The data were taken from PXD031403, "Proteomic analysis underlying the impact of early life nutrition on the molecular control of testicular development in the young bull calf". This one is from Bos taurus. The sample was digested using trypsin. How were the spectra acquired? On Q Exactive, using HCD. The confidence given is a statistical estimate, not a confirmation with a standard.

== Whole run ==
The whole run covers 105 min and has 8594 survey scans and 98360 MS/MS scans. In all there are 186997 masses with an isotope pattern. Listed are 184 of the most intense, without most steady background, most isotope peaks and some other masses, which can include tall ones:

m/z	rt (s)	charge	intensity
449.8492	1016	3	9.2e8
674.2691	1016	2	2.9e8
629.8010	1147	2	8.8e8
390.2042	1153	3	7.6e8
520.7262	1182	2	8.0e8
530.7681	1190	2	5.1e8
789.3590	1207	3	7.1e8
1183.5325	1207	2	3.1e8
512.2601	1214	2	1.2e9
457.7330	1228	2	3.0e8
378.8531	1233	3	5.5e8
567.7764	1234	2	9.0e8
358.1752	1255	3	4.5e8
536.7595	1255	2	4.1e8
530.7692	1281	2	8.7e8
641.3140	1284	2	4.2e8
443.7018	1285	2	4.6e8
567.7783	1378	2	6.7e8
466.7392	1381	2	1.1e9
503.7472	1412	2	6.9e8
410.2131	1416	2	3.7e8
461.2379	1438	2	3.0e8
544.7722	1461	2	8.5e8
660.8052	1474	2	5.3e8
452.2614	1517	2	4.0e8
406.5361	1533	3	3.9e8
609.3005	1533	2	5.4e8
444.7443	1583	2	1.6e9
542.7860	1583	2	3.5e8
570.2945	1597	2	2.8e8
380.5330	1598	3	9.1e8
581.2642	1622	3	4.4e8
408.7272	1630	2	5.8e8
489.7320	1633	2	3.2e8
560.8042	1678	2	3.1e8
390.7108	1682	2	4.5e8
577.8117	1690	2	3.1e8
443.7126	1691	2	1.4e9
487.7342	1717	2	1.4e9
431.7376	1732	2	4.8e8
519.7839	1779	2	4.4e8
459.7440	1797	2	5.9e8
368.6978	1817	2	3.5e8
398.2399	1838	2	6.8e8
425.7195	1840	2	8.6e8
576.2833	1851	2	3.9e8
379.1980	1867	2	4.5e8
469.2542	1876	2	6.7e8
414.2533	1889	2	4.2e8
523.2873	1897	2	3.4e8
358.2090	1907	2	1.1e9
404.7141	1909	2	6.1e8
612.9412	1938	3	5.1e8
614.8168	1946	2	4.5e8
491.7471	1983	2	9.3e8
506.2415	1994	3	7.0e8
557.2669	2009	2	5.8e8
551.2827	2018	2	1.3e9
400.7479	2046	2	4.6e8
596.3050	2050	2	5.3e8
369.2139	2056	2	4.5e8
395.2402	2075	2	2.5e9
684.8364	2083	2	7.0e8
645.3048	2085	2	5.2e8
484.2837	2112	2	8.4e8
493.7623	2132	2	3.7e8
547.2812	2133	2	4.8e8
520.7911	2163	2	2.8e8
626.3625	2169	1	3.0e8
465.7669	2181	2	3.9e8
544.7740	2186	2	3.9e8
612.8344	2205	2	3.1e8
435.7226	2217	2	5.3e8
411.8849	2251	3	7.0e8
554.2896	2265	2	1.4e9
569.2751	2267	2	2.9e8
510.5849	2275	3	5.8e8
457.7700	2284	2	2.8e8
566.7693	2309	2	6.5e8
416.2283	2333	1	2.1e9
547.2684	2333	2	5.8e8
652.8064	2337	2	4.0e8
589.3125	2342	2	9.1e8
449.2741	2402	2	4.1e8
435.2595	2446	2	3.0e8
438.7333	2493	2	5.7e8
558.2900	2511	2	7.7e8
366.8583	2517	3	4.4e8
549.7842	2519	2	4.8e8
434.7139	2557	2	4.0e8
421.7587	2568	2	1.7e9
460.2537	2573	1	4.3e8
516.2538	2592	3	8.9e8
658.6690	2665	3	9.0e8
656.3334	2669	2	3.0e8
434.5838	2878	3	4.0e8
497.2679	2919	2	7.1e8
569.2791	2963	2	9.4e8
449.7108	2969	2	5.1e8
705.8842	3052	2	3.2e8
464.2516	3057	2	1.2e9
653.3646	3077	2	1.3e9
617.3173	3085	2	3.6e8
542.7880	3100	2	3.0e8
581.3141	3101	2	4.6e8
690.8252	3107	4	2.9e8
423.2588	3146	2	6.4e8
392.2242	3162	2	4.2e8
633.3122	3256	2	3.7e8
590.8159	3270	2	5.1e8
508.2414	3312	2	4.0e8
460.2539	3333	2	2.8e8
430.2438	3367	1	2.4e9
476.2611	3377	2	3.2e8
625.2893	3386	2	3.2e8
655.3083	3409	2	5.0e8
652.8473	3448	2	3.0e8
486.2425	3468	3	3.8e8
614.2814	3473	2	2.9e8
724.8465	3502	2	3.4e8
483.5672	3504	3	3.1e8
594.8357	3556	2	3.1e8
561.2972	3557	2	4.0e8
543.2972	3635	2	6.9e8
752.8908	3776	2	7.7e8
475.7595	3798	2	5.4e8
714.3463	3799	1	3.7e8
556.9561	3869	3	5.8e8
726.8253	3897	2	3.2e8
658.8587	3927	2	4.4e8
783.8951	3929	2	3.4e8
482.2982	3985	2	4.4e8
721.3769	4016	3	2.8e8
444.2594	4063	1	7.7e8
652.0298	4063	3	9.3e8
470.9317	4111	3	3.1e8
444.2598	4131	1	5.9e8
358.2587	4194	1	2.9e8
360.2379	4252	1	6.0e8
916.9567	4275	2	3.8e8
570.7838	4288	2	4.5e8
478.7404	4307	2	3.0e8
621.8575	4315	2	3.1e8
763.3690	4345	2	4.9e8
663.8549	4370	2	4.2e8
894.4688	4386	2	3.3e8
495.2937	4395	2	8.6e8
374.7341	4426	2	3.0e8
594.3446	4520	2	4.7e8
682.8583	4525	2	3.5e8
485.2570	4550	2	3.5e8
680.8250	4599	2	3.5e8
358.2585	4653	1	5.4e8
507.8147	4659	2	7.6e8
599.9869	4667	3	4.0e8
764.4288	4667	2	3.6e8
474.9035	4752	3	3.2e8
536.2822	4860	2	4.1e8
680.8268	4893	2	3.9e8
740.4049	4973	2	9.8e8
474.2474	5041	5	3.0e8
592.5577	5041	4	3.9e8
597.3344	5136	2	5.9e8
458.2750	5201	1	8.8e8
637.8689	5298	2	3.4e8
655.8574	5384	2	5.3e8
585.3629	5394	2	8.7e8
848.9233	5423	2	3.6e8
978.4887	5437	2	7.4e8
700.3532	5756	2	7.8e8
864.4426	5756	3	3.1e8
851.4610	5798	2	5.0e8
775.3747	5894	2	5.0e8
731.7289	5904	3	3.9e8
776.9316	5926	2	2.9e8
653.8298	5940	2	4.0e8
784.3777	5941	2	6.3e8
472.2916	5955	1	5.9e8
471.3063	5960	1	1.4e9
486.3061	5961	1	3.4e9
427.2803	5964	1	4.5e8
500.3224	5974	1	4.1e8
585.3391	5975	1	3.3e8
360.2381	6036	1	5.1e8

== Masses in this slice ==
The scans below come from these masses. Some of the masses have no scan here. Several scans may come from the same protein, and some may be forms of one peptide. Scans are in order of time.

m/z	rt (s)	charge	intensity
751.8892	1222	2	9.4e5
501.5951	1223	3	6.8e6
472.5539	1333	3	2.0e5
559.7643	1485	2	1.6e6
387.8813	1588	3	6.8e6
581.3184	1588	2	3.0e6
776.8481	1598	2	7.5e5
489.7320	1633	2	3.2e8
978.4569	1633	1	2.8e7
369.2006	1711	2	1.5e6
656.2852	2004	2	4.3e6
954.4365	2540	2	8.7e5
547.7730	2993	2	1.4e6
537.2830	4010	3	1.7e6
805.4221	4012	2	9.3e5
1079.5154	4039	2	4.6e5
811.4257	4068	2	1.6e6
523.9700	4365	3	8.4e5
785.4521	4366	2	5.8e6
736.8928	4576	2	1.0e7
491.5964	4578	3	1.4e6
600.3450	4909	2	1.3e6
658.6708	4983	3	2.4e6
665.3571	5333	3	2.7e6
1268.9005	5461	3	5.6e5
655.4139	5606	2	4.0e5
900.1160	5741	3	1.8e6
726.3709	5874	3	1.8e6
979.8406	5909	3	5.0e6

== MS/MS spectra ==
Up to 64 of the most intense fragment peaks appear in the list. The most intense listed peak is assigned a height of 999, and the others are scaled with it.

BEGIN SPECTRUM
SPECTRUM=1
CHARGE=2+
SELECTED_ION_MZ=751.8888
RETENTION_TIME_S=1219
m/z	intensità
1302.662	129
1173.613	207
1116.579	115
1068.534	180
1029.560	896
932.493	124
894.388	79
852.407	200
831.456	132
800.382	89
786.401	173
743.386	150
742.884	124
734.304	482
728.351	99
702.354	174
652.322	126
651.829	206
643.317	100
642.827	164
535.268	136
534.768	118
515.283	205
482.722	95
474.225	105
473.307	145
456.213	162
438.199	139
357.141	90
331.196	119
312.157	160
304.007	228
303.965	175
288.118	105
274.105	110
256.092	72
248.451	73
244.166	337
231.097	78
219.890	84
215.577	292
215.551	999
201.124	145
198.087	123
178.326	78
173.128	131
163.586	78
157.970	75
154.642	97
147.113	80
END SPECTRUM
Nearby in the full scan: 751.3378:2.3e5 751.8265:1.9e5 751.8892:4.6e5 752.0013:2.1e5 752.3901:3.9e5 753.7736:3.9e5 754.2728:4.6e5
Peak annotations: 147.113: y(1), 244.166: y(2), 473.307: y(4), 831.456: y(8), 932.493: y(9), 1029.560: y(10), 515.283: y(10)++, 1116.579: y(11), 1173.613: y(12), 1302.662: y(13), 651.829: y(13)++, 702.354: y(14)++, 201.124: b(2), 474.225: b(5), 642.827: y(13)-H2O++, 643.317: y(13)-NH3++, 312.157: b(3)-H2O, 456.213: b(5)-H2O, 173.128: a(2), 742.884: parent-H2O++, 743.386: parent-NH3++, 231.097: internal-TE, 256.092: internal-EGS-H2O, 274.105: internal-EGS, 288.118: internal-TEG
Sequence: VTEGSPTGSVDTKPK (confidence 0.99)
Source protein: Junctional sarcoplasmic reticulum protein 1 (JSRP1, Q2YDF7)

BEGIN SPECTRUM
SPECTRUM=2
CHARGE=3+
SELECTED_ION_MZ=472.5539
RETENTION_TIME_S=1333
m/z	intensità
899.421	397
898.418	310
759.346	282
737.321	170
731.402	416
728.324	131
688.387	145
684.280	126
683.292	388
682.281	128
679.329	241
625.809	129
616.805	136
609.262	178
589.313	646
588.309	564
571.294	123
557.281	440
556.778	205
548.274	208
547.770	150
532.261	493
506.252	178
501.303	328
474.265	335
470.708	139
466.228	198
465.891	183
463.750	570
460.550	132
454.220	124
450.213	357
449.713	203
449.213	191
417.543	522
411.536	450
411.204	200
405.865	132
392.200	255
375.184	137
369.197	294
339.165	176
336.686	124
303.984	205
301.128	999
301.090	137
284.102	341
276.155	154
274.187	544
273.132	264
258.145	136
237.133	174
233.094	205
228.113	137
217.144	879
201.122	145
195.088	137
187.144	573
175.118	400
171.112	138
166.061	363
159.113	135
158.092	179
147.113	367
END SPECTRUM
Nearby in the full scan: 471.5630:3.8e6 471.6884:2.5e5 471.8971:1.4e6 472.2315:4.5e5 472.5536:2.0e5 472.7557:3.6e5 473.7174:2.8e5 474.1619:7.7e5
Peak annotations: 175.118: y(1), 369.197: y(3), 532.261: y(4), 679.329: y(5), 237.133: b(2), 609.262: b(5), 737.321: b(6), 158.092: y(1)-NH3
Sequence: VHEQDQFYGHR (confidence 0.90)
Source protein: Paternally-expressed gene 3 protein (PEG3, Q6H236)

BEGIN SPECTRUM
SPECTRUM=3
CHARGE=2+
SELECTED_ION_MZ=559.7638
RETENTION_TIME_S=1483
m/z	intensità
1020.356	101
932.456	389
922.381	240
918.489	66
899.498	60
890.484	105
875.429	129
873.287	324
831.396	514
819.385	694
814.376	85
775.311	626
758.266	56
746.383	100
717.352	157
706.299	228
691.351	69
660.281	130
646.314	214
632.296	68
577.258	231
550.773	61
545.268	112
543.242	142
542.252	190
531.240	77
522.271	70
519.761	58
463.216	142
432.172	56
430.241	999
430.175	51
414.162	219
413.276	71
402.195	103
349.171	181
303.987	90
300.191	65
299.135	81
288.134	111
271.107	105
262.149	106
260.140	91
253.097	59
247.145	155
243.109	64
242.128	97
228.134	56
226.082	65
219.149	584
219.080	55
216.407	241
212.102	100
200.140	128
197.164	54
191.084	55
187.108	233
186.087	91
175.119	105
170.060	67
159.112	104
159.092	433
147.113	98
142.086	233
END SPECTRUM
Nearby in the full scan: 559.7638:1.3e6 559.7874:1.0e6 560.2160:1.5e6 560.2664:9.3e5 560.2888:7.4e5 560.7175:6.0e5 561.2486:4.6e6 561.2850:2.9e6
Peak annotations: 175.119: y(1), 430.241: y(4), 545.268: y(5), 646.314: y(6), 717.352: y(7), 831.396: y(8), 288.134: b(2), 814.376: y(8)-NH3, 260.140: a(2), 159.092: immonium W
Sequence: WTNATDPSAR (confidence 0.99)
Source protein: Asparagine synthetase [glutamine-hydrolyzing] (ASNS, Q1LZA3)

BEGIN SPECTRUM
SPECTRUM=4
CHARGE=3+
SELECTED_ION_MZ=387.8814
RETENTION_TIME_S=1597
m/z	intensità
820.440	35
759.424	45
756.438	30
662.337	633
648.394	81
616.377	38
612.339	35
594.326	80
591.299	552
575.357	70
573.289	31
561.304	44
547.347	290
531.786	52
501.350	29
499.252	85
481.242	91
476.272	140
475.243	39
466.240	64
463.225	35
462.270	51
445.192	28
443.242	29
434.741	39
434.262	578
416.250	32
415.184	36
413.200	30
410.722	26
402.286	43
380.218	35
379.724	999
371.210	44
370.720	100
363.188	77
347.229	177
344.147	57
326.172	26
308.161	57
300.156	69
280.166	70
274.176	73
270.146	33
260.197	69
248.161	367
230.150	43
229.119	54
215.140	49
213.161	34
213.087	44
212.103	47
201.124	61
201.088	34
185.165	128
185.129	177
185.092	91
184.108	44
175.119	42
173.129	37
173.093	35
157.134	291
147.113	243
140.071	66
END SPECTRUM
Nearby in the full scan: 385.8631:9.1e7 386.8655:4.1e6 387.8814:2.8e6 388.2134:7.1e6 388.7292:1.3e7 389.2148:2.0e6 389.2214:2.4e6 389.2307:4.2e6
Peak annotations: 147.113: y(1), 402.286: y(3), 501.350: y(4), 616.377: y(5), 820.440: y(7), 410.722: y(7)++, 475.243: y(8)++, 531.786: y(9)++, 213.161: b(2), 756.438: y(7)-CH4SO, 443.242: y(8)-CH4SO++, 466.240: y(8)-H2O++, 185.165: a(2)
Sequence: VLEGM[Oxidation]DVVRK (confidence 0.90)
Source protein: Peptidyl-prolyl cis-trans isomerase B (PPIB, P80311)

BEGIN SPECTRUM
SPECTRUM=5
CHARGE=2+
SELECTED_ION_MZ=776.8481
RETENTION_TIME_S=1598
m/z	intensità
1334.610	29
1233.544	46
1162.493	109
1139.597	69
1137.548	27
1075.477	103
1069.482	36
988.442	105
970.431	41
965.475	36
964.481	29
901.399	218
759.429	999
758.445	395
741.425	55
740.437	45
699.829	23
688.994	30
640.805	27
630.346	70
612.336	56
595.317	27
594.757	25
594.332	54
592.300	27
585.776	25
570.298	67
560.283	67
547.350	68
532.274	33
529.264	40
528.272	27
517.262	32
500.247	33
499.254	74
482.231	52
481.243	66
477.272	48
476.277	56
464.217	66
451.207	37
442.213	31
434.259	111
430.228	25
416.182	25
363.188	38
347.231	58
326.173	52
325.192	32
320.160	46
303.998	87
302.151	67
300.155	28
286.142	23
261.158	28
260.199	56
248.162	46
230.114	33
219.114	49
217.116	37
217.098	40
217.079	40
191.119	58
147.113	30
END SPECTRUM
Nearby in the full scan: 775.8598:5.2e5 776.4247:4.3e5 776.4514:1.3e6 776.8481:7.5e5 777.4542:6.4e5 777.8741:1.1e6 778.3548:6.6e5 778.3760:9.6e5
Peak annotations: 560.283: y(5), 901.399: y(8), 451.207: y(8)++, 988.442: y(9), 1075.477: y(10), 1162.493: y(11), 1233.544: y(12), 1334.610: y(13), 219.114: b(2), 320.160: b(3), 970.431: y(9)-H2O, 302.151: b(3)-H2O, 191.119: a(2)
Sequence: AFTASSSPEDGQEAR (confidence 0.99)
Source protein: Paternally-expressed gene 3 protein (PEG3, Q6H236)

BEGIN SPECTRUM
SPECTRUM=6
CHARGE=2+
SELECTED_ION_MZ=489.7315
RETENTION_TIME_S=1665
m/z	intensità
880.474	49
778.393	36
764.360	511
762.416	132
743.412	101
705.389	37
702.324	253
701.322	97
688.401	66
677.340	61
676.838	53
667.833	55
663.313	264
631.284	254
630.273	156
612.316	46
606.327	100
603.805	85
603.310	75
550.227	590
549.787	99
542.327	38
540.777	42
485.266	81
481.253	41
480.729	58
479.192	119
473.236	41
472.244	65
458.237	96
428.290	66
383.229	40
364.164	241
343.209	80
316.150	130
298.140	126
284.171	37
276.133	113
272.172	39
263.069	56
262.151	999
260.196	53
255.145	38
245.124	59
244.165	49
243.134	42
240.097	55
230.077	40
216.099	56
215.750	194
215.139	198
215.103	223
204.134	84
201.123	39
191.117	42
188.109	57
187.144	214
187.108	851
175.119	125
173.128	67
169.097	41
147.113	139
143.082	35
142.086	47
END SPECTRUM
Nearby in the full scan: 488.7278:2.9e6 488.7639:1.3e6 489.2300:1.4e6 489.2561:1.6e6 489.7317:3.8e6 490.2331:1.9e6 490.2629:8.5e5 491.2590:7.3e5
Peak annotations: 147.113: y(1), 204.134: y(2), 364.164: y(3), 479.192: y(4), 240.097: y(4)++, 550.227: y(5), 663.313: y(6), 764.360: y(7), 215.103: b(2), 316.150: b(3), 298.140: b(3)-H2O, 187.108: a(2), 480.729: parent-H2O++, 173.128: internal-VT-CO, 187.144: internal-TI-CO, 201.123: internal-VT, 215.139: internal-TI, 188.109: a(2) 13C
Sequence: DVTIADC[Carbamidomethyl]GK (confidence 0.99)
Source protein: Peptidyl-prolyl cis-trans isomerase B (PPIB, P80311)

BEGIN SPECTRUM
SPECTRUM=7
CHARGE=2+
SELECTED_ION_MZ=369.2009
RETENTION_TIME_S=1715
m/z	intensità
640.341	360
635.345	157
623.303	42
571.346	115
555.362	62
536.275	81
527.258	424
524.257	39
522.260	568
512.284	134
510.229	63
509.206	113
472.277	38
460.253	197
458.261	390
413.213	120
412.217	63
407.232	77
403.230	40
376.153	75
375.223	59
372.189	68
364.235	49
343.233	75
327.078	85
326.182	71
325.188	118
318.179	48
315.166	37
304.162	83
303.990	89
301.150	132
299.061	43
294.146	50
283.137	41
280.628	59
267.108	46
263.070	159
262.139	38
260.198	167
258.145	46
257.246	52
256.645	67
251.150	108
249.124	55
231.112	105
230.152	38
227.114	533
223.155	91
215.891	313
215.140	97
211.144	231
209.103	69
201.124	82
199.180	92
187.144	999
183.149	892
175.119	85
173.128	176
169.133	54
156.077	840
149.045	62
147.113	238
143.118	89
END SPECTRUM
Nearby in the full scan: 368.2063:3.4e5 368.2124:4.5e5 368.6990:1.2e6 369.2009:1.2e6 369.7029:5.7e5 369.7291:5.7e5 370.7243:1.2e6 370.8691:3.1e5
Peak annotations: 156.077: y(1), 227.114: y(2), 326.182: y(3), 413.213: y(4), 527.258: y(5), 640.341: y(6), 211.144: b(2), 325.188: b(3), 412.217: b(4), 209.103: y(2)-H2O, 510.229: y(5)-NH3, 183.149: a(2), 258.145: internal-SVA, 301.150: internal-NSV, 315.166: internal-LNS, 372.189: internal-NSVA
Sequence: PLNSVAH (confidence 0.99)
Source protein: U6 snRNA-associated Sm-like protein LSm8 (LSM8, Q3ZCE0)

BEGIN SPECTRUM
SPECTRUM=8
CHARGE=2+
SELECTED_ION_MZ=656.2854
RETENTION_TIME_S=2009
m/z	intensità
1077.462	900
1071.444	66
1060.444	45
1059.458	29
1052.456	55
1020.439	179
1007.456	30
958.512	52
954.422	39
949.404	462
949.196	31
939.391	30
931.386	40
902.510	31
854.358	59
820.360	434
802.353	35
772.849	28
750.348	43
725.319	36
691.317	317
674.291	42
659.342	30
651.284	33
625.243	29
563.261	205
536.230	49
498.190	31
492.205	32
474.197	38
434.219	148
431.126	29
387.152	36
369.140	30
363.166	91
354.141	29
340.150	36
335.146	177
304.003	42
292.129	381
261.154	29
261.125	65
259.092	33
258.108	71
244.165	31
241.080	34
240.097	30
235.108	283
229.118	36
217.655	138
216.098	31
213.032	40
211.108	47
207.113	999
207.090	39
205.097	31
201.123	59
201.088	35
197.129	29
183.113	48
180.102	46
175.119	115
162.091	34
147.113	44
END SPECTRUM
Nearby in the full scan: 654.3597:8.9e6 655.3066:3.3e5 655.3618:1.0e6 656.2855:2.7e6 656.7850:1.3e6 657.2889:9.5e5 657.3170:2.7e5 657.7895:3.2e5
Peak annotations: 175.119: y(1), 335.146: y(2), 434.219: y(3), 563.261: y(4), 691.317: y(5), 820.360: y(6), 949.404: y(7), 1020.439: y(8), 1077.462: y(9), 235.108: b(2), 292.129: b(3), 363.166: b(4), 492.205: b(5), 674.291: y(5)-NH3, 802.353: y(6)-H2O, 931.386: y(7)-H2O, 1059.458: y(9)-H2O, 1060.444: y(9)-NH3, 474.197: b(5)-H2O, 207.113: a(2), 201.088: internal-AE, 201.123: internal-EV-CO, 205.097: internal-FG, 211.108: internal-EV-H2O, 229.118: internal-EV, 240.097: internal-EQ-H2O, 241.080: internal-EE-H2O, 258.108: internal-EQ, 259.092: internal-EE, 369.140: internal-EEQ-H2O, 387.152: internal-EEQ
Sequence: SFGAEEQEVC[Carbamidomethyl]R (confidence 0.99)
Source protein: Antigen peptide transporter 2 (TAP2, Q32S33)

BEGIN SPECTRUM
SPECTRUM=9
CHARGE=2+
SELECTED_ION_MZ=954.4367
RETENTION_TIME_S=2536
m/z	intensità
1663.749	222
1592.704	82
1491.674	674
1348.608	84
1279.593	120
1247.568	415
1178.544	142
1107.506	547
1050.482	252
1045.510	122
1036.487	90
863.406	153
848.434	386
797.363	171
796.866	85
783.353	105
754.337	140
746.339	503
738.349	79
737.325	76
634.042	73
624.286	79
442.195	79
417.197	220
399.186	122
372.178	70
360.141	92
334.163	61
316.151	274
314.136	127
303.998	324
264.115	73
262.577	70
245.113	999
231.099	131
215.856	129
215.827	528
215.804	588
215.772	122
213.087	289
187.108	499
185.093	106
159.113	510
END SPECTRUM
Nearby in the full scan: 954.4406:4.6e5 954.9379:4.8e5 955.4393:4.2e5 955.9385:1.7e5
Peak annotations: 245.113: y(2), 360.141: y(3), 754.337: y(7), 1050.482: y(10), 1107.506: y(11), 1178.544: y(12), 1279.593: y(13), 1491.674: y(15), 746.339: y(15)++, 1592.704: y(16), 796.866: y(16)++, 187.108: b(2), 316.151: b(3), 417.197: b(4), 1348.608: b(14), 1663.749: b(17), 737.325: y(15)-H2O++, 399.186: b(4)-H2O, 783.353: b(8)-H2O, 159.113: a(2), 185.093: internal-PD-CO, 213.087: internal-PD, 231.099: internal-ET, 314.136: internal-TPD, 442.195: internal-PDTAG
Sequence: SVETPDTAGPAQGHLSDPE (confidence 0.99)
Source protein: Antigen peptide transporter 2 (TAP2, Q32S33)

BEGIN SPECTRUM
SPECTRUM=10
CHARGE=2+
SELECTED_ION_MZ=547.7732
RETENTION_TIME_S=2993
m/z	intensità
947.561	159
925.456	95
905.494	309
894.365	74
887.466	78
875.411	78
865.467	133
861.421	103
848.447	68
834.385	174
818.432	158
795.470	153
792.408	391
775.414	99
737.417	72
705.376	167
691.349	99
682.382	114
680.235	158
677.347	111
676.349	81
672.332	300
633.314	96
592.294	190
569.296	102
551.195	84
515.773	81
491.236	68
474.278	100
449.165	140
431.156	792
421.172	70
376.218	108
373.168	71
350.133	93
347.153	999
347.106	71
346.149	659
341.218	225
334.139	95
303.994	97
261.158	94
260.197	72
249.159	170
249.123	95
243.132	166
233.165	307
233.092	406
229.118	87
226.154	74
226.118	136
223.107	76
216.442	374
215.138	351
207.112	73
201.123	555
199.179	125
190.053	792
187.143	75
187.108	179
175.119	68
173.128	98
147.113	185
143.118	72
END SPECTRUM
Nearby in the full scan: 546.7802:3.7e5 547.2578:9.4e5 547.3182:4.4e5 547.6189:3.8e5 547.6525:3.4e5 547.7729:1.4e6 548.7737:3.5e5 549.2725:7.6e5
Peak annotations: 147.113: y(1), 376.218: y(3), 592.294: y(5), 705.376: y(6), 792.408: y(7), 905.494: y(8), 190.053: b(1), 515.773: parent-CH4SO++
Sequence: [Acetyl]-M[Oxidation]ISLTDTQK (confidence 0.99)
Source protein: Vesicle transport protein GOT1B (GOLT1B, Q2YDE3)

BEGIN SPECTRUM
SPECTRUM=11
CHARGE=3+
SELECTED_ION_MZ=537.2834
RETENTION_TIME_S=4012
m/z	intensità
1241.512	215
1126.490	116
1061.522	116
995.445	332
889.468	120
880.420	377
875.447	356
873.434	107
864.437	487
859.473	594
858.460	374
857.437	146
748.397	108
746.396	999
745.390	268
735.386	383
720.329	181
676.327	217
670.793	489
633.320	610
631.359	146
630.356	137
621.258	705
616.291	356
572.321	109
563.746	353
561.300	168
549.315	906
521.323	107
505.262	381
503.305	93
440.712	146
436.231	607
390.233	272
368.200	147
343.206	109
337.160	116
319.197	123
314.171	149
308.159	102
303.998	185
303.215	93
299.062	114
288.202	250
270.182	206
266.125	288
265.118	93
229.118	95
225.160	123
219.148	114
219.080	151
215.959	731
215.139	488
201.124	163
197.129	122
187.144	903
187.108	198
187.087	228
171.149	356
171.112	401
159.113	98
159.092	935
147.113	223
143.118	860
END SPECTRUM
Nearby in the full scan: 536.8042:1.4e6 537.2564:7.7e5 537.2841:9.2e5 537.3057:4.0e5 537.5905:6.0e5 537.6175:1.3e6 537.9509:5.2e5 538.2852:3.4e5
Peak annotations: 147.113: y(1), 319.197: y(3), 390.233: y(4), 505.262: y(5), 633.320: y(6), 746.396: y(7), 875.447: y(8), 1061.522: y(9), 266.125: b(2), 337.160: b(3), 436.231: b(4), 549.315: b(5), 735.386: b(6), 368.200: b(6)++, 864.437: b(7), 201.124: y(2)-NH3, 187.108: y(4)-NH3++, 616.291: y(6)-NH3, 308.159: y(6)-H2O++, 857.437: y(8)-H2O, 521.323: a(5), 159.092: immonium W
Sequence: HQAVLWEIQDATAK (confidence 0.99)
Source protein: Antigen peptide transporter 2 (TAP2, Q32S33)
Looks chimeric with: GLVVDMDGFDEERK, charge 3, m/z 537.26; its peaks: 171.112: b(2), 270.182: b(3), 303.215: y(2), 561.300: y(4), 676.327: y(5), 880.420: y(7), 995.445: y(8), 1241.512: y(10)

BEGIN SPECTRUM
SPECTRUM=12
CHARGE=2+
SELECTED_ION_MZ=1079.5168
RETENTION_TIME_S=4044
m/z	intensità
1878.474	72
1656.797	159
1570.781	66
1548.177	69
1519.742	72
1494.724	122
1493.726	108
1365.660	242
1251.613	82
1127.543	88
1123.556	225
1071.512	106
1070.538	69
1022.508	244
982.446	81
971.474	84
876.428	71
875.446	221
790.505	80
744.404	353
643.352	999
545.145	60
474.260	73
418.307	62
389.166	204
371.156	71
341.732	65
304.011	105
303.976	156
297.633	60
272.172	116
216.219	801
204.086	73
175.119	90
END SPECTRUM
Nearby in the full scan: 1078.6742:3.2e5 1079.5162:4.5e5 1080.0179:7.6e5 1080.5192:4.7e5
Peak annotations: 175.119: y(1), 643.352: y(6), 744.404: y(7), 875.446: y(8), 1022.508: y(9), 1123.556: y(10), 1251.613: y(11), 1365.660: y(12), 1493.726: y(13), 1656.797: y(14), 389.166: b(4), 876.428: y(15)-H2O++, 371.156: b(4)-H2O, 1494.724: y(13) 13C
Sequence: ATSEIYQNQTFMTPGSNLR (confidence 0.99)
Source protein: Septin-10 (SEPTIN10, Q2KJB1)

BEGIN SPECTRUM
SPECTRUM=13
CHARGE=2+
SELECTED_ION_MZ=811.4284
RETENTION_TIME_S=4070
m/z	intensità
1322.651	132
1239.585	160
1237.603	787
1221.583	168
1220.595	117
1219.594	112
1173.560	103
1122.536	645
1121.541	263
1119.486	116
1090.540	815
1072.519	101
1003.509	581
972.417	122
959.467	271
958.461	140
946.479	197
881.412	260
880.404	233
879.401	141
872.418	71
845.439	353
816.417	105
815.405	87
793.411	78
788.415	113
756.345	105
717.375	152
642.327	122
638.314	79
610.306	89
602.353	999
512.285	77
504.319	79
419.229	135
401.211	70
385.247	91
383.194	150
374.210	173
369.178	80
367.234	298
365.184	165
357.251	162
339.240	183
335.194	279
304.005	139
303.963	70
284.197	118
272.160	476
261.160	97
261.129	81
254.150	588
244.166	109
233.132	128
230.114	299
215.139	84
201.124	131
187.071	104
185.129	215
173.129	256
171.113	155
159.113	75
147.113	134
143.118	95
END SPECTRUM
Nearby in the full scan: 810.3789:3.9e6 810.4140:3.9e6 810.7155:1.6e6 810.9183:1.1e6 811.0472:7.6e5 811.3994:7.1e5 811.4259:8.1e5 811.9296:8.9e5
Peak annotations: 147.113: y(1), 335.194: y(3), 602.353: y(6), 717.375: y(7), 788.415: y(8), 845.439: y(9), 946.479: y(10), 1003.509: y(11), 1090.540: y(12), 1237.603: y(13), 185.129: b(2), 272.160: b(3), 385.247: b(4), 1072.519: y(12)-H2O, 1219.594: y(13)-H2O, 1220.595: y(13)-NH3, 610.306: y(13)-H2O++, 254.150: b(3)-H2O, 367.234: b(4)-H2O, 816.417: b(9)-H2O, 244.166: a(3), 357.251: a(4), 143.118: internal-AV-CO, 171.113: internal-AV, 173.129: internal-SI-CO, 187.071: internal-AD, 201.124: internal-SI, 230.114: internal-TGA, 261.160: internal-IF, 383.194: internal-DPAV, 419.229: internal-ASIF
Sequence: LASIFSGTGADPAVSTK (confidence 0.99)
Source protein: GDNF family receptor alpha-2 (GFRA2, Q5E9X0)

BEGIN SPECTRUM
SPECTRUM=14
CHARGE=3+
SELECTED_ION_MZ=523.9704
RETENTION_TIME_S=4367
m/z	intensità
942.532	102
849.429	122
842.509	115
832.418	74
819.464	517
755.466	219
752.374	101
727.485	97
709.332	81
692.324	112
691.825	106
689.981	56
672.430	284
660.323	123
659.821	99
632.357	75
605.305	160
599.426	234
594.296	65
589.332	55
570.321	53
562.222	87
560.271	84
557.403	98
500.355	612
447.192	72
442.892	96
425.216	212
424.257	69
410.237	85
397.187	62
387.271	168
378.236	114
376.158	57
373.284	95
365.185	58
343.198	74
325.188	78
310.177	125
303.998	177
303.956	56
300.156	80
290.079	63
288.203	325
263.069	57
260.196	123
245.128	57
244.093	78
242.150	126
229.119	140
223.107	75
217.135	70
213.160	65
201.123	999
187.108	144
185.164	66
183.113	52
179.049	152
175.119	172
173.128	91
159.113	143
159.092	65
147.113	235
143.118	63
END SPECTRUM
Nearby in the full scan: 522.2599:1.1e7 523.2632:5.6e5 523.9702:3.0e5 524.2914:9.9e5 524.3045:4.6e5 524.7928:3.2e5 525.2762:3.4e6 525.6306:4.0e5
Peak annotations: 175.119: y(1), 288.203: y(2), 387.271: y(3), 500.355: y(4), 599.426: y(5), 727.485: y(6), 842.509: y(7), 242.150: b(2), 343.198: b(3), 570.321: b(5), 325.188: b(3)-H2O, 424.257: b(4)-H2O
Sequence: LQTVQSADQVLVLR (confidence 0.99)
Source protein: Antigen peptide transporter 2 (TAP2, Q32S33)
Looks chimeric with: DIM[Oxidation]DALILK, charge 2, m/z 524.29; its peaks: 147.113: y(1), 229.119: b(2), 260.196: y(2), 373.284: y(3), 557.403: y(5), 562.222: b(5), 672.430: y(6), 819.464: y(7)

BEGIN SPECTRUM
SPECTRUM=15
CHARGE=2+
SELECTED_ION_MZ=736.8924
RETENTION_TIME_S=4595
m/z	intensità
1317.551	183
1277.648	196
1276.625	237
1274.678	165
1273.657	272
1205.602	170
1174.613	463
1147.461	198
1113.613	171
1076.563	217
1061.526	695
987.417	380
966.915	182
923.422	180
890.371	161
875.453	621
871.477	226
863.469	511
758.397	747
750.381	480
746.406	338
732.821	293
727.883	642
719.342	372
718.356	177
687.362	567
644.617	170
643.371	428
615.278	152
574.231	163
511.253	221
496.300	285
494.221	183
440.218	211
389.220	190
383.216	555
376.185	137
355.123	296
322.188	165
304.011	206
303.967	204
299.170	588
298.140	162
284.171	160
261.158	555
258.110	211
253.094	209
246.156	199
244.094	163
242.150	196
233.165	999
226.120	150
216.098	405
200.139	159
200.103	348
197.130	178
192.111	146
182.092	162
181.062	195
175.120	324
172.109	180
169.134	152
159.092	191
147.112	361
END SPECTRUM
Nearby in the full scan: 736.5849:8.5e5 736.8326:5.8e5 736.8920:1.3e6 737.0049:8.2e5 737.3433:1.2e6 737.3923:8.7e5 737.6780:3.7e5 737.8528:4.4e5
Against scan 11, the neutral mass is about 137.06 Da lighter. Recurring here: that scan's y(1), y(7), y(8) and y(9). Moved by the same mass: that scan's b(3) to 200.103 (b(2) here), b(4) to 299.170 (b(3) here).
Peak annotations: 147.112: y(1), 746.406: y(7), 875.453: y(8), 1061.526: y(9), 1174.613: y(10), 1273.657: y(11), 200.103: b(2), 299.170: b(3), 200.139: y(2)-H2O, 182.092: b(2)-H2O, 172.109: a(2), 727.883: parent-H2O++, 159.092: immonium W
Sequence: QAVLWEIQDATAK (confidence 0.99)
Source protein: Antigen peptide transporter 2 (TAP2, Q32S33)
Looks chimeric with: FIQENIFGIC[Carbamidomethyl]PHM[Oxidation]TEDNK, charge 3, m/z 737.00; its peaks: 261.158: b(2), 376.185: y(3), 389.220: b(3), 890.371: y(7), 987.417: y(8), 1317.551: y(11)

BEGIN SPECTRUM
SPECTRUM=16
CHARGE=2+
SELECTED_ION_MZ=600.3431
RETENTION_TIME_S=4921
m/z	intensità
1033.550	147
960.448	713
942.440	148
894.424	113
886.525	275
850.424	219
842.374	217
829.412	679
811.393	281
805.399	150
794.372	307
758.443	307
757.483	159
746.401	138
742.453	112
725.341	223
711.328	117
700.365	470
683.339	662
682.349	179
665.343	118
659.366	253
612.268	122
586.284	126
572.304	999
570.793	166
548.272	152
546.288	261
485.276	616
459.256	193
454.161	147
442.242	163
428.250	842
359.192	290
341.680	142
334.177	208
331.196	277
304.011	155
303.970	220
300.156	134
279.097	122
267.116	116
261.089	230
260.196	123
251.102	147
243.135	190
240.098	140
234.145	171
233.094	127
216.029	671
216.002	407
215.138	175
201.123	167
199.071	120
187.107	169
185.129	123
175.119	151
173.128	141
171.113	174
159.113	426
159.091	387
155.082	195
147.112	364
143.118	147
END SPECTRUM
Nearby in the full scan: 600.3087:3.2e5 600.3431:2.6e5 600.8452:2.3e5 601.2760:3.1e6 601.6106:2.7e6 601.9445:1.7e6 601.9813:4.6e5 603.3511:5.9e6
Peak annotations: 147.112: y(1), 459.256: y(5), 546.288: y(6), 659.366: y(7), 758.443: y(8), 185.129: b(2), 442.242: b(4), 201.123: y(2)-NH3, 159.091: immonium W
Sequence: ALWAVLSPSGAK (confidence 0.90)
Source protein: Antigen peptide transporter 2 (TAP2, Q32S33)

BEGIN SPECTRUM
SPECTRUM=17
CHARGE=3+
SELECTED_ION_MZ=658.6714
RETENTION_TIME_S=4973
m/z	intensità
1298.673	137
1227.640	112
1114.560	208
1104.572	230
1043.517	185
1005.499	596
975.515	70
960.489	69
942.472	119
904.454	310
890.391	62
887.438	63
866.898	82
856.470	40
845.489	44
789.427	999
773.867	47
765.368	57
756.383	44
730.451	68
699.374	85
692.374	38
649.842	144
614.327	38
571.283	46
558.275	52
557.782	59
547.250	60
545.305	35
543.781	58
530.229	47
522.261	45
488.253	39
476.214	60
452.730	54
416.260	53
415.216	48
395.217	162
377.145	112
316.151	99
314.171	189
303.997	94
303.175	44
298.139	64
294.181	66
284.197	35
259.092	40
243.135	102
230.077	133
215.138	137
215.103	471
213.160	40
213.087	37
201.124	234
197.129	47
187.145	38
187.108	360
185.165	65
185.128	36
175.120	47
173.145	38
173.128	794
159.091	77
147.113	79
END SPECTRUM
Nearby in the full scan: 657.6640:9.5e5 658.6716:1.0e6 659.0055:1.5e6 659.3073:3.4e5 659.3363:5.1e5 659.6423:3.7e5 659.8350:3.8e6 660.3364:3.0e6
Peak annotations: 147.113: y(1), 571.283: y(5), 942.472: y(8), 1043.517: y(9), 522.261: y(9)++, 1114.560: y(10), 557.782: y(10)++, 1227.640: y(11), 614.327: y(11)++, 1298.673: y(12), 649.842: y(12)++, 699.374: y(13)++, 887.438: y(16)++, 201.124: b(2), 316.151: b(3), 298.139: b(3)-H2O, 173.128: a(2), 284.197: internal-VAL, 377.145: internal-DNF, 476.214: internal-VDNF
Sequence: TVDNFVALATGEK[Carbamidomethyl]GFGYK (confidence 0.70)
Source protein: Peptidyl-prolyl cis-trans isomerase B (PPIB, P80311), if the peptide is right

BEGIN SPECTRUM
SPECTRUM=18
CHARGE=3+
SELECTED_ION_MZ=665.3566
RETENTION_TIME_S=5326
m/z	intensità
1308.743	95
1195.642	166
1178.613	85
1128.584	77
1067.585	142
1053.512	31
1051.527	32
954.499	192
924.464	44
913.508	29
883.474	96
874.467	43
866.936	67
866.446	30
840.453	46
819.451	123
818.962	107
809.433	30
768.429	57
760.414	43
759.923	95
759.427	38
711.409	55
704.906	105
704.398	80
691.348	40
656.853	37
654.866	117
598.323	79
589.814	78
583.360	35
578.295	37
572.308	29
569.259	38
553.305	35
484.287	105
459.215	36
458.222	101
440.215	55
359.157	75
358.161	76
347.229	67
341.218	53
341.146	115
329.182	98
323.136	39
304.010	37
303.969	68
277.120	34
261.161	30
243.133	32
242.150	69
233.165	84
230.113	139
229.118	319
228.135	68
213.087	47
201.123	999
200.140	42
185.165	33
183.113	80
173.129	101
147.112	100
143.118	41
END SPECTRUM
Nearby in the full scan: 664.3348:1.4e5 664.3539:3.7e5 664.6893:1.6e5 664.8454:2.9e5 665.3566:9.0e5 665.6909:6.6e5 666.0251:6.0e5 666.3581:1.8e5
Peak annotations: 147.112: y(1), 347.229: y(3), 484.287: y(4), 583.360: y(5), 711.409: y(6), 840.453: y(7), 954.499: y(8), 1067.585: y(9), 1195.642: y(10), 598.323: y(10)++, 654.866: y(11)++, 704.398: y(12)++, 768.429: y(13)++, 818.962: y(14)++, 883.474: y(15)++, 229.118: b(2), 358.161: b(3), 1178.613: y(10)-NH3, 589.814: y(10)-NH3++, 759.427: y(13)-H2O++, 759.923: y(13)-NH3++, 874.467: y(15)-H2O++, 569.259: b(5)-H2O, 201.123: a(2), 200.140: internal-QV-CO, 228.135: internal-QV, 230.113: internal-TQ, 242.150: internal-IQ, 243.133: internal-LE, 329.182: internal-TQV, 341.146: internal-ETQ-H2O, 341.218: internal-QVI, 359.157: internal-ETQ, 458.222: internal-ETQV, 704.906: y(12)++ 13C
Sequence: DLETQVIQLNEQVHSLK (confidence 0.99)
Source protein: Microtubule-associated protein RP/EB family member 2 (MAPRE2, Q3SZP2)

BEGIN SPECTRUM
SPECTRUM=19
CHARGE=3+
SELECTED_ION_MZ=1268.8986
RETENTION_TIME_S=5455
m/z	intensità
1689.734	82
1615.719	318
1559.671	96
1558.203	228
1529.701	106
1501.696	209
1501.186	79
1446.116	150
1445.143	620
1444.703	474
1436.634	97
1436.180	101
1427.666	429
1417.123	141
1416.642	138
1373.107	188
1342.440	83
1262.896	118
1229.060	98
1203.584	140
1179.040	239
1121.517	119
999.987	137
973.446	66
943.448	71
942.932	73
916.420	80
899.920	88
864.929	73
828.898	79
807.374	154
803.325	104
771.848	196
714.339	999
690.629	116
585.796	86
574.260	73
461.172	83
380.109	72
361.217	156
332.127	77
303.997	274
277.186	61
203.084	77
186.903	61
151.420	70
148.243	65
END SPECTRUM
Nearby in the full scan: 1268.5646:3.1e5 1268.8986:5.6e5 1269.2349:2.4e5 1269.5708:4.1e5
Peak annotations: 361.217: y(3), 585.796: y(10)++, 1427.666: y(12), 714.339: y(12)++, 771.848: y(13)++, 807.374: y(14)++, 942.932: y(17)++, 1121.517: y(20)++, 1179.040: y(21)++, 1501.186: y(27)++, 1529.701: y(28)++, 1558.203: y(29)++, 1615.719: y(30)++, 203.084: b(2), 332.127: b(3), 461.172: b(4), 574.260: b(5), 803.325: b(8), 916.420: b(9), 973.446: b(10), 1262.896: parent-NH3+++, 1501.696: y(27)++ 13C
Sequence: AMEELDGGLGSC[Carbamidomethyl]QVDEDLSALADPC[Carbamidomethyl]PSRPQEDSVR as its M+1 isotope (confidence 0.99)
Source protein: Junctional sarcoplasmic reticulum protein 1 (JSRP1, Q2YDF7)

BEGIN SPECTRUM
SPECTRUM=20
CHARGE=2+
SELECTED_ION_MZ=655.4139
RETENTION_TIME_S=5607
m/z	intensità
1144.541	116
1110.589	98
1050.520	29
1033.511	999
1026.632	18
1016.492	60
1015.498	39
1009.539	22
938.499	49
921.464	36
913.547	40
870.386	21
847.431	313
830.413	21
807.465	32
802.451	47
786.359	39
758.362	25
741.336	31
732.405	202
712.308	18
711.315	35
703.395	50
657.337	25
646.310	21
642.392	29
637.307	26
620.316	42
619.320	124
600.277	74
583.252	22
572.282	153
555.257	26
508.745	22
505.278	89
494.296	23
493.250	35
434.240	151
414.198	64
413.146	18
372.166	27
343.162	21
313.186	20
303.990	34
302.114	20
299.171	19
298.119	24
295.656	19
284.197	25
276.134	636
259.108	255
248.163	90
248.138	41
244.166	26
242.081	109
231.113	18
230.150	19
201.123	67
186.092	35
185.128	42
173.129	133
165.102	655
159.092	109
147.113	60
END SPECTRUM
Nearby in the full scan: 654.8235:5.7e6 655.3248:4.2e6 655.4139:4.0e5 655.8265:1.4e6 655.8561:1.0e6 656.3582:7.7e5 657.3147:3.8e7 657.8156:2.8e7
Peak annotations: 642.392: y(6), 913.547: y(9), 1026.632: y(10), 185.128: b(2), 284.197: b(3), 313.186: y(6)-NH3++
Sequence: ALVLGTLSAPLVR (confidence 0.85)
Source protein: Antigen peptide transporter 2 (TAP2, Q32S33)
Looks chimeric with: FQWDLNAWTK, charge 2, m/z 654.82; its peaks: 147.113: y(1), 276.134: b(2), 434.240: y(3), 505.278: y(4), 619.320: y(5), 732.405: y(6), 847.431: y(7), 1033.511: y(8)

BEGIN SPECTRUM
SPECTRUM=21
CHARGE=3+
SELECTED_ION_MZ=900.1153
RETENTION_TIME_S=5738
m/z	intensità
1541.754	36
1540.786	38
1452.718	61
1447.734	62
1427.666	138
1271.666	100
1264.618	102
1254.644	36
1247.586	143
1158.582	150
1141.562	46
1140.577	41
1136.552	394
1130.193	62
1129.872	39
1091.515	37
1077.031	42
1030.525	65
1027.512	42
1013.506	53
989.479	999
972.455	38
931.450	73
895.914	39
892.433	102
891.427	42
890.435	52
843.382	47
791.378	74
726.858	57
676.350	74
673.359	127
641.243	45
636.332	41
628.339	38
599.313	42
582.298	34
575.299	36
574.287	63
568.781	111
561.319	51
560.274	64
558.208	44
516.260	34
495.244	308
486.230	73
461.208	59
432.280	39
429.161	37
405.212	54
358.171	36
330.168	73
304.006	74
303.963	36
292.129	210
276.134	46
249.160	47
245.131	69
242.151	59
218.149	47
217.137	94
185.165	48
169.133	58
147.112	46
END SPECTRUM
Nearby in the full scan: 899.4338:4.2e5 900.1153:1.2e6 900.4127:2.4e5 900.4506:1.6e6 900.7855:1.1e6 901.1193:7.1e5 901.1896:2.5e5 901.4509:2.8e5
Peak annotations: 147.112: y(1), 218.149: y(2), 432.280: y(4), 561.319: y(5), 676.350: y(6), 791.378: y(7), 892.433: y(8), 989.479: y(9), 495.244: y(9)++, 1136.552: y(10), 568.781: y(10)++, 1264.618: y(11), 1427.666: y(12), 1013.506: y(18)++, 245.131: b(2), 461.208: b(4), 574.287: b(5), 673.359: b(6), 931.450: b(9), 1030.525: b(10), 1158.582: b(11), 1271.666: b(12), 330.168: y(6)-NH3++, 972.455: y(9)-NH3, 486.230: y(9)-H2O++, 1247.586: y(11)-NH3, 1140.577: b(11)-H2O, 1141.562: b(11)-NH3, 1254.644: b(12)-NH3, 217.137: a(2), 242.151: internal-QI, 276.134: internal-QF, 292.129: internal-YQ, 358.171: internal-VSNG, 405.212: internal-QIY, 429.161: internal-PTDD, 558.208: internal-PTDDE
Sequence: LMSELVSNGVQIYQFPTDDETIAK (confidence 0.99)
Source protein: Septin-10 (SEPTIN10, Q2KJB1)

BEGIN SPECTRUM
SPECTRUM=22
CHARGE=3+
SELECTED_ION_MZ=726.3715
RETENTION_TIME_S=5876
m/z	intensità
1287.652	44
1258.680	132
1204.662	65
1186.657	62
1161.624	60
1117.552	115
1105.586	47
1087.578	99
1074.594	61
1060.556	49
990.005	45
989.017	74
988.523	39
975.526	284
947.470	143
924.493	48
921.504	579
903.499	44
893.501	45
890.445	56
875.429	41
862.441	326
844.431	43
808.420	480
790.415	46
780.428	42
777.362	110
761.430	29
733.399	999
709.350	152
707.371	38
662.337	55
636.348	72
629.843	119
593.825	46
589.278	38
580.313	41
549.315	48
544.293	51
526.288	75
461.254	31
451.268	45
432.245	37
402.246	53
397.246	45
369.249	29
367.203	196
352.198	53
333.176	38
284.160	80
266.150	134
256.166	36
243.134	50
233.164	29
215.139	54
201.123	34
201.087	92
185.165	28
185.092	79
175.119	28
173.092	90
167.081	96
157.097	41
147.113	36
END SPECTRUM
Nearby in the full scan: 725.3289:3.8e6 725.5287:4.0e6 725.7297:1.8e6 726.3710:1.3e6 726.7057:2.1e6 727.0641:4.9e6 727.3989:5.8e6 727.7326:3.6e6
Peak annotations: 147.113: y(1), 333.176: y(3), 432.245: y(4), 662.337: y(6), 777.362: y(7), 890.445: y(8), 947.470: y(9), 1060.556: y(10), 924.493: y(16)++, 989.017: y(17)++, 201.087: b(2), 875.429: b(7), 988.523: b(8), 1117.552: b(9), 1287.652: b(11), 173.092: a(2)
Sequence: AEEFIRELELGLDTEVGEK (confidence 0.99)
Source protein: Antigen peptide transporter 2 (TAP2, Q32S33)
Looks chimeric with: TLHVEEVIPSVIEPSFGLGR, charge 3, m/z 727.06; its peaks: 175.119: y(1), 215.139: b(2), 352.198: b(3), 402.246: y(4), 451.268: b(4), 549.315: y(5), 580.313: b(5), 636.348: y(6), 709.350: b(6), 733.399: y(7), 808.420: b(7), 862.441: y(8), 921.504: b(8), 975.526: y(9), 1074.594: y(10), 1105.586: b(10), 1161.624: y(11), 1204.662: b(11), 1258.680: y(12)

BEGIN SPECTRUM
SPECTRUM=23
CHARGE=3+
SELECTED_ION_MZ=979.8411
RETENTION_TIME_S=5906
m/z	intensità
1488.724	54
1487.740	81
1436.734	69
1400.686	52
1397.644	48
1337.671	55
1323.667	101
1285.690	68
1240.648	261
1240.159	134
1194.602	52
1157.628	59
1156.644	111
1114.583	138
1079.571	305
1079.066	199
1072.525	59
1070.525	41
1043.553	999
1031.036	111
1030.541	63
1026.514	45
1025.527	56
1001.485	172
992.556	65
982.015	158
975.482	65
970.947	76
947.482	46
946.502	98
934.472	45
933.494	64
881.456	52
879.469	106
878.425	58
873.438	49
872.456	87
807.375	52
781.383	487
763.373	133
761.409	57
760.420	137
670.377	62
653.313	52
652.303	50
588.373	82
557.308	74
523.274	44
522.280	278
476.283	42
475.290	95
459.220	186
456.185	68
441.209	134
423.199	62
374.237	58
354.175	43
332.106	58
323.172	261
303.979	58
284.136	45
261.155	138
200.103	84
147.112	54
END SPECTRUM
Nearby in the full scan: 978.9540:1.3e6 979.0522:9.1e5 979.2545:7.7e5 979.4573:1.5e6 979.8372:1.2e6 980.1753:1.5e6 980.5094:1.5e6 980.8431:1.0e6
Peak annotations: 147.112: y(1), 261.155: y(2), 374.237: y(3), 475.290: y(4), 588.373: y(5), 760.420: y(7), 946.502: y(8), 1043.553: y(9), 522.280: y(9)++, 1156.644: y(10), 1285.690: y(11), 1400.686: y(12), 1487.740: y(13), 933.494: y(17)++, 982.015: y(18)++, 1030.541: y(19)++, 1079.066: y(20)++, 1240.159: y(23)++, 200.103: b(2), 459.220: b(5), 653.313: b(7), 781.383: b(8), 878.425: b(9), 975.482: b(10), 1072.525: b(11), 1337.671: b(14), 1025.527: y(9)-H2O, 1026.514: y(9)-NH3, 354.175: b(4)-H2O, 441.209: b(5)-H2O, 763.373: b(8)-H2O, 323.172: internal-PPQ, 332.106: internal-SDE, 456.185: internal-PWGD, 476.283: internal-PPPAL, 557.308: internal-PPPPPA, 1031.036: y(19)++ 13C, 1079.571: y(20)++ 13C
Sequence: AQTASPPQPPPPPALSDELPWGDLTLNK (confidence 0.99)
Source protein: a variant or close relative of Junctional sarcoplasmic reticulum protein 1 (JSRP1, Q2YDF7)

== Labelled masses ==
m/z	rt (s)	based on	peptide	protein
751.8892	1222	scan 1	VTEGSPTGSVDTKPK	JSRP1
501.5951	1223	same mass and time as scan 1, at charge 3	VTEGSPTGSVDTKPK	JSRP1
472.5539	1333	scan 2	VHEQDQFYGHR	PEG3
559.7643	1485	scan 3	WTNATDPSAR	ASNS
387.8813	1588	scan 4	VLEGM[Oxidation]DVVRK	PPIB
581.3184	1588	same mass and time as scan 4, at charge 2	VLEGM[Oxidation]DVVRK	PPIB
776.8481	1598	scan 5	AFTASSSPEDGQEAR	PEG3
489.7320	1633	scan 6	DVTIADC[Carbamidomethyl]GK	PPIB
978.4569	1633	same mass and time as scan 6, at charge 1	DVTIADC[Carbamidomethyl]GK	PPIB
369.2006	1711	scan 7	PLNSVAH	LSM8
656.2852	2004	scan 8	SFGAEEQEVC[Carbamidomethyl]R	TAP2
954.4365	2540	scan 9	SVETPDTAGPAQGHLSDPE	TAP2
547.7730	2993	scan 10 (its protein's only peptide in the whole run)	[Acetyl]-M[Oxidation]ISLTDTQK	GOLT1B (rests on one peptide)
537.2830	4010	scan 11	HQAVLWEIQDATAK	TAP2
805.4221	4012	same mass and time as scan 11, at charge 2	HQAVLWEIQDATAK	TAP2
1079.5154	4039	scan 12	ATSEIYQNQTFMTPGSNLR	SEPTIN10
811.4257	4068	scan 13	LASIFSGTGADPAVSTK	GFRA2
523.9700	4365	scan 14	LQTVQSADQVLVLR	TAP2
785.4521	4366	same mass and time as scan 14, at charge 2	LQTVQSADQVLVLR	TAP2
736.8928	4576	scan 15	QAVLWEIQDATAK	TAP2
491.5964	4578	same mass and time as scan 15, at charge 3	QAVLWEIQDATAK	TAP2
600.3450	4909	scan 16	ALWAVLSPSGAK	TAP2
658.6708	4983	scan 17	TVDNFVALATGEK[Carbamidomethyl]GFGYK (uncertain)	PPIB, if the peptide is right
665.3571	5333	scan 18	DLETQVIQLNEQVHSLK	MAPRE2
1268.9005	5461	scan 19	AMEELDGGLGSC[Carbamidomethyl]QVDEDLSALADPC[Carbamidomethyl]PSRPQEDSVR as its M+1 isotope	JSRP1
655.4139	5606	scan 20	ALVLGTLSAPLVR	TAP2
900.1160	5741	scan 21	LMSELVSNGVQIYQFPTDDETIAK	SEPTIN10
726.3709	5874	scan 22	AEEFIRELELGLDTEVGEK	TAP2
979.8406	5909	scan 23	AQTASPPQPPPPPALSDELPWGDLTLNK	a variant or close relative of JSRP1

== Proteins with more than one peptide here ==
- Scans 1, 19 and 23: 3 peptides of Junctional sarcoplasmic reticulum protein 1 (JSRP1, Q2YDF7) or of its close relatives.
- Scans 2 and 5: 2 peptides of Paternally-expressed gene 3 protein (PEG3, Q6H236). These scans cover residues 732-746 and 2001-2011 of its 2387 residues.
- Scans 4 and 6: 2 peptides of Peptidyl-prolyl cis-trans isomerase B (PPIB, P80311). These scans cover residues 172-181 and 196-204 of its 216 residues. Scan 17 may belong here too.
- Scans 8, 9, 11, 14, 15, 16, 20 and 22: 8 peptides of Antigen peptide transporter 2 (TAP2, Q32S33). These scans cover residues 81-93, 114-125, 305-318, 335-345, 576-594, 654-667 and 693-711 of its 711 residues.
- Scans 12 and 21: 2 peptides of Septin-10 (SEPTIN10, Q2KJB1). These scans cover residues 224-247 and 424-442 of its 453 residues.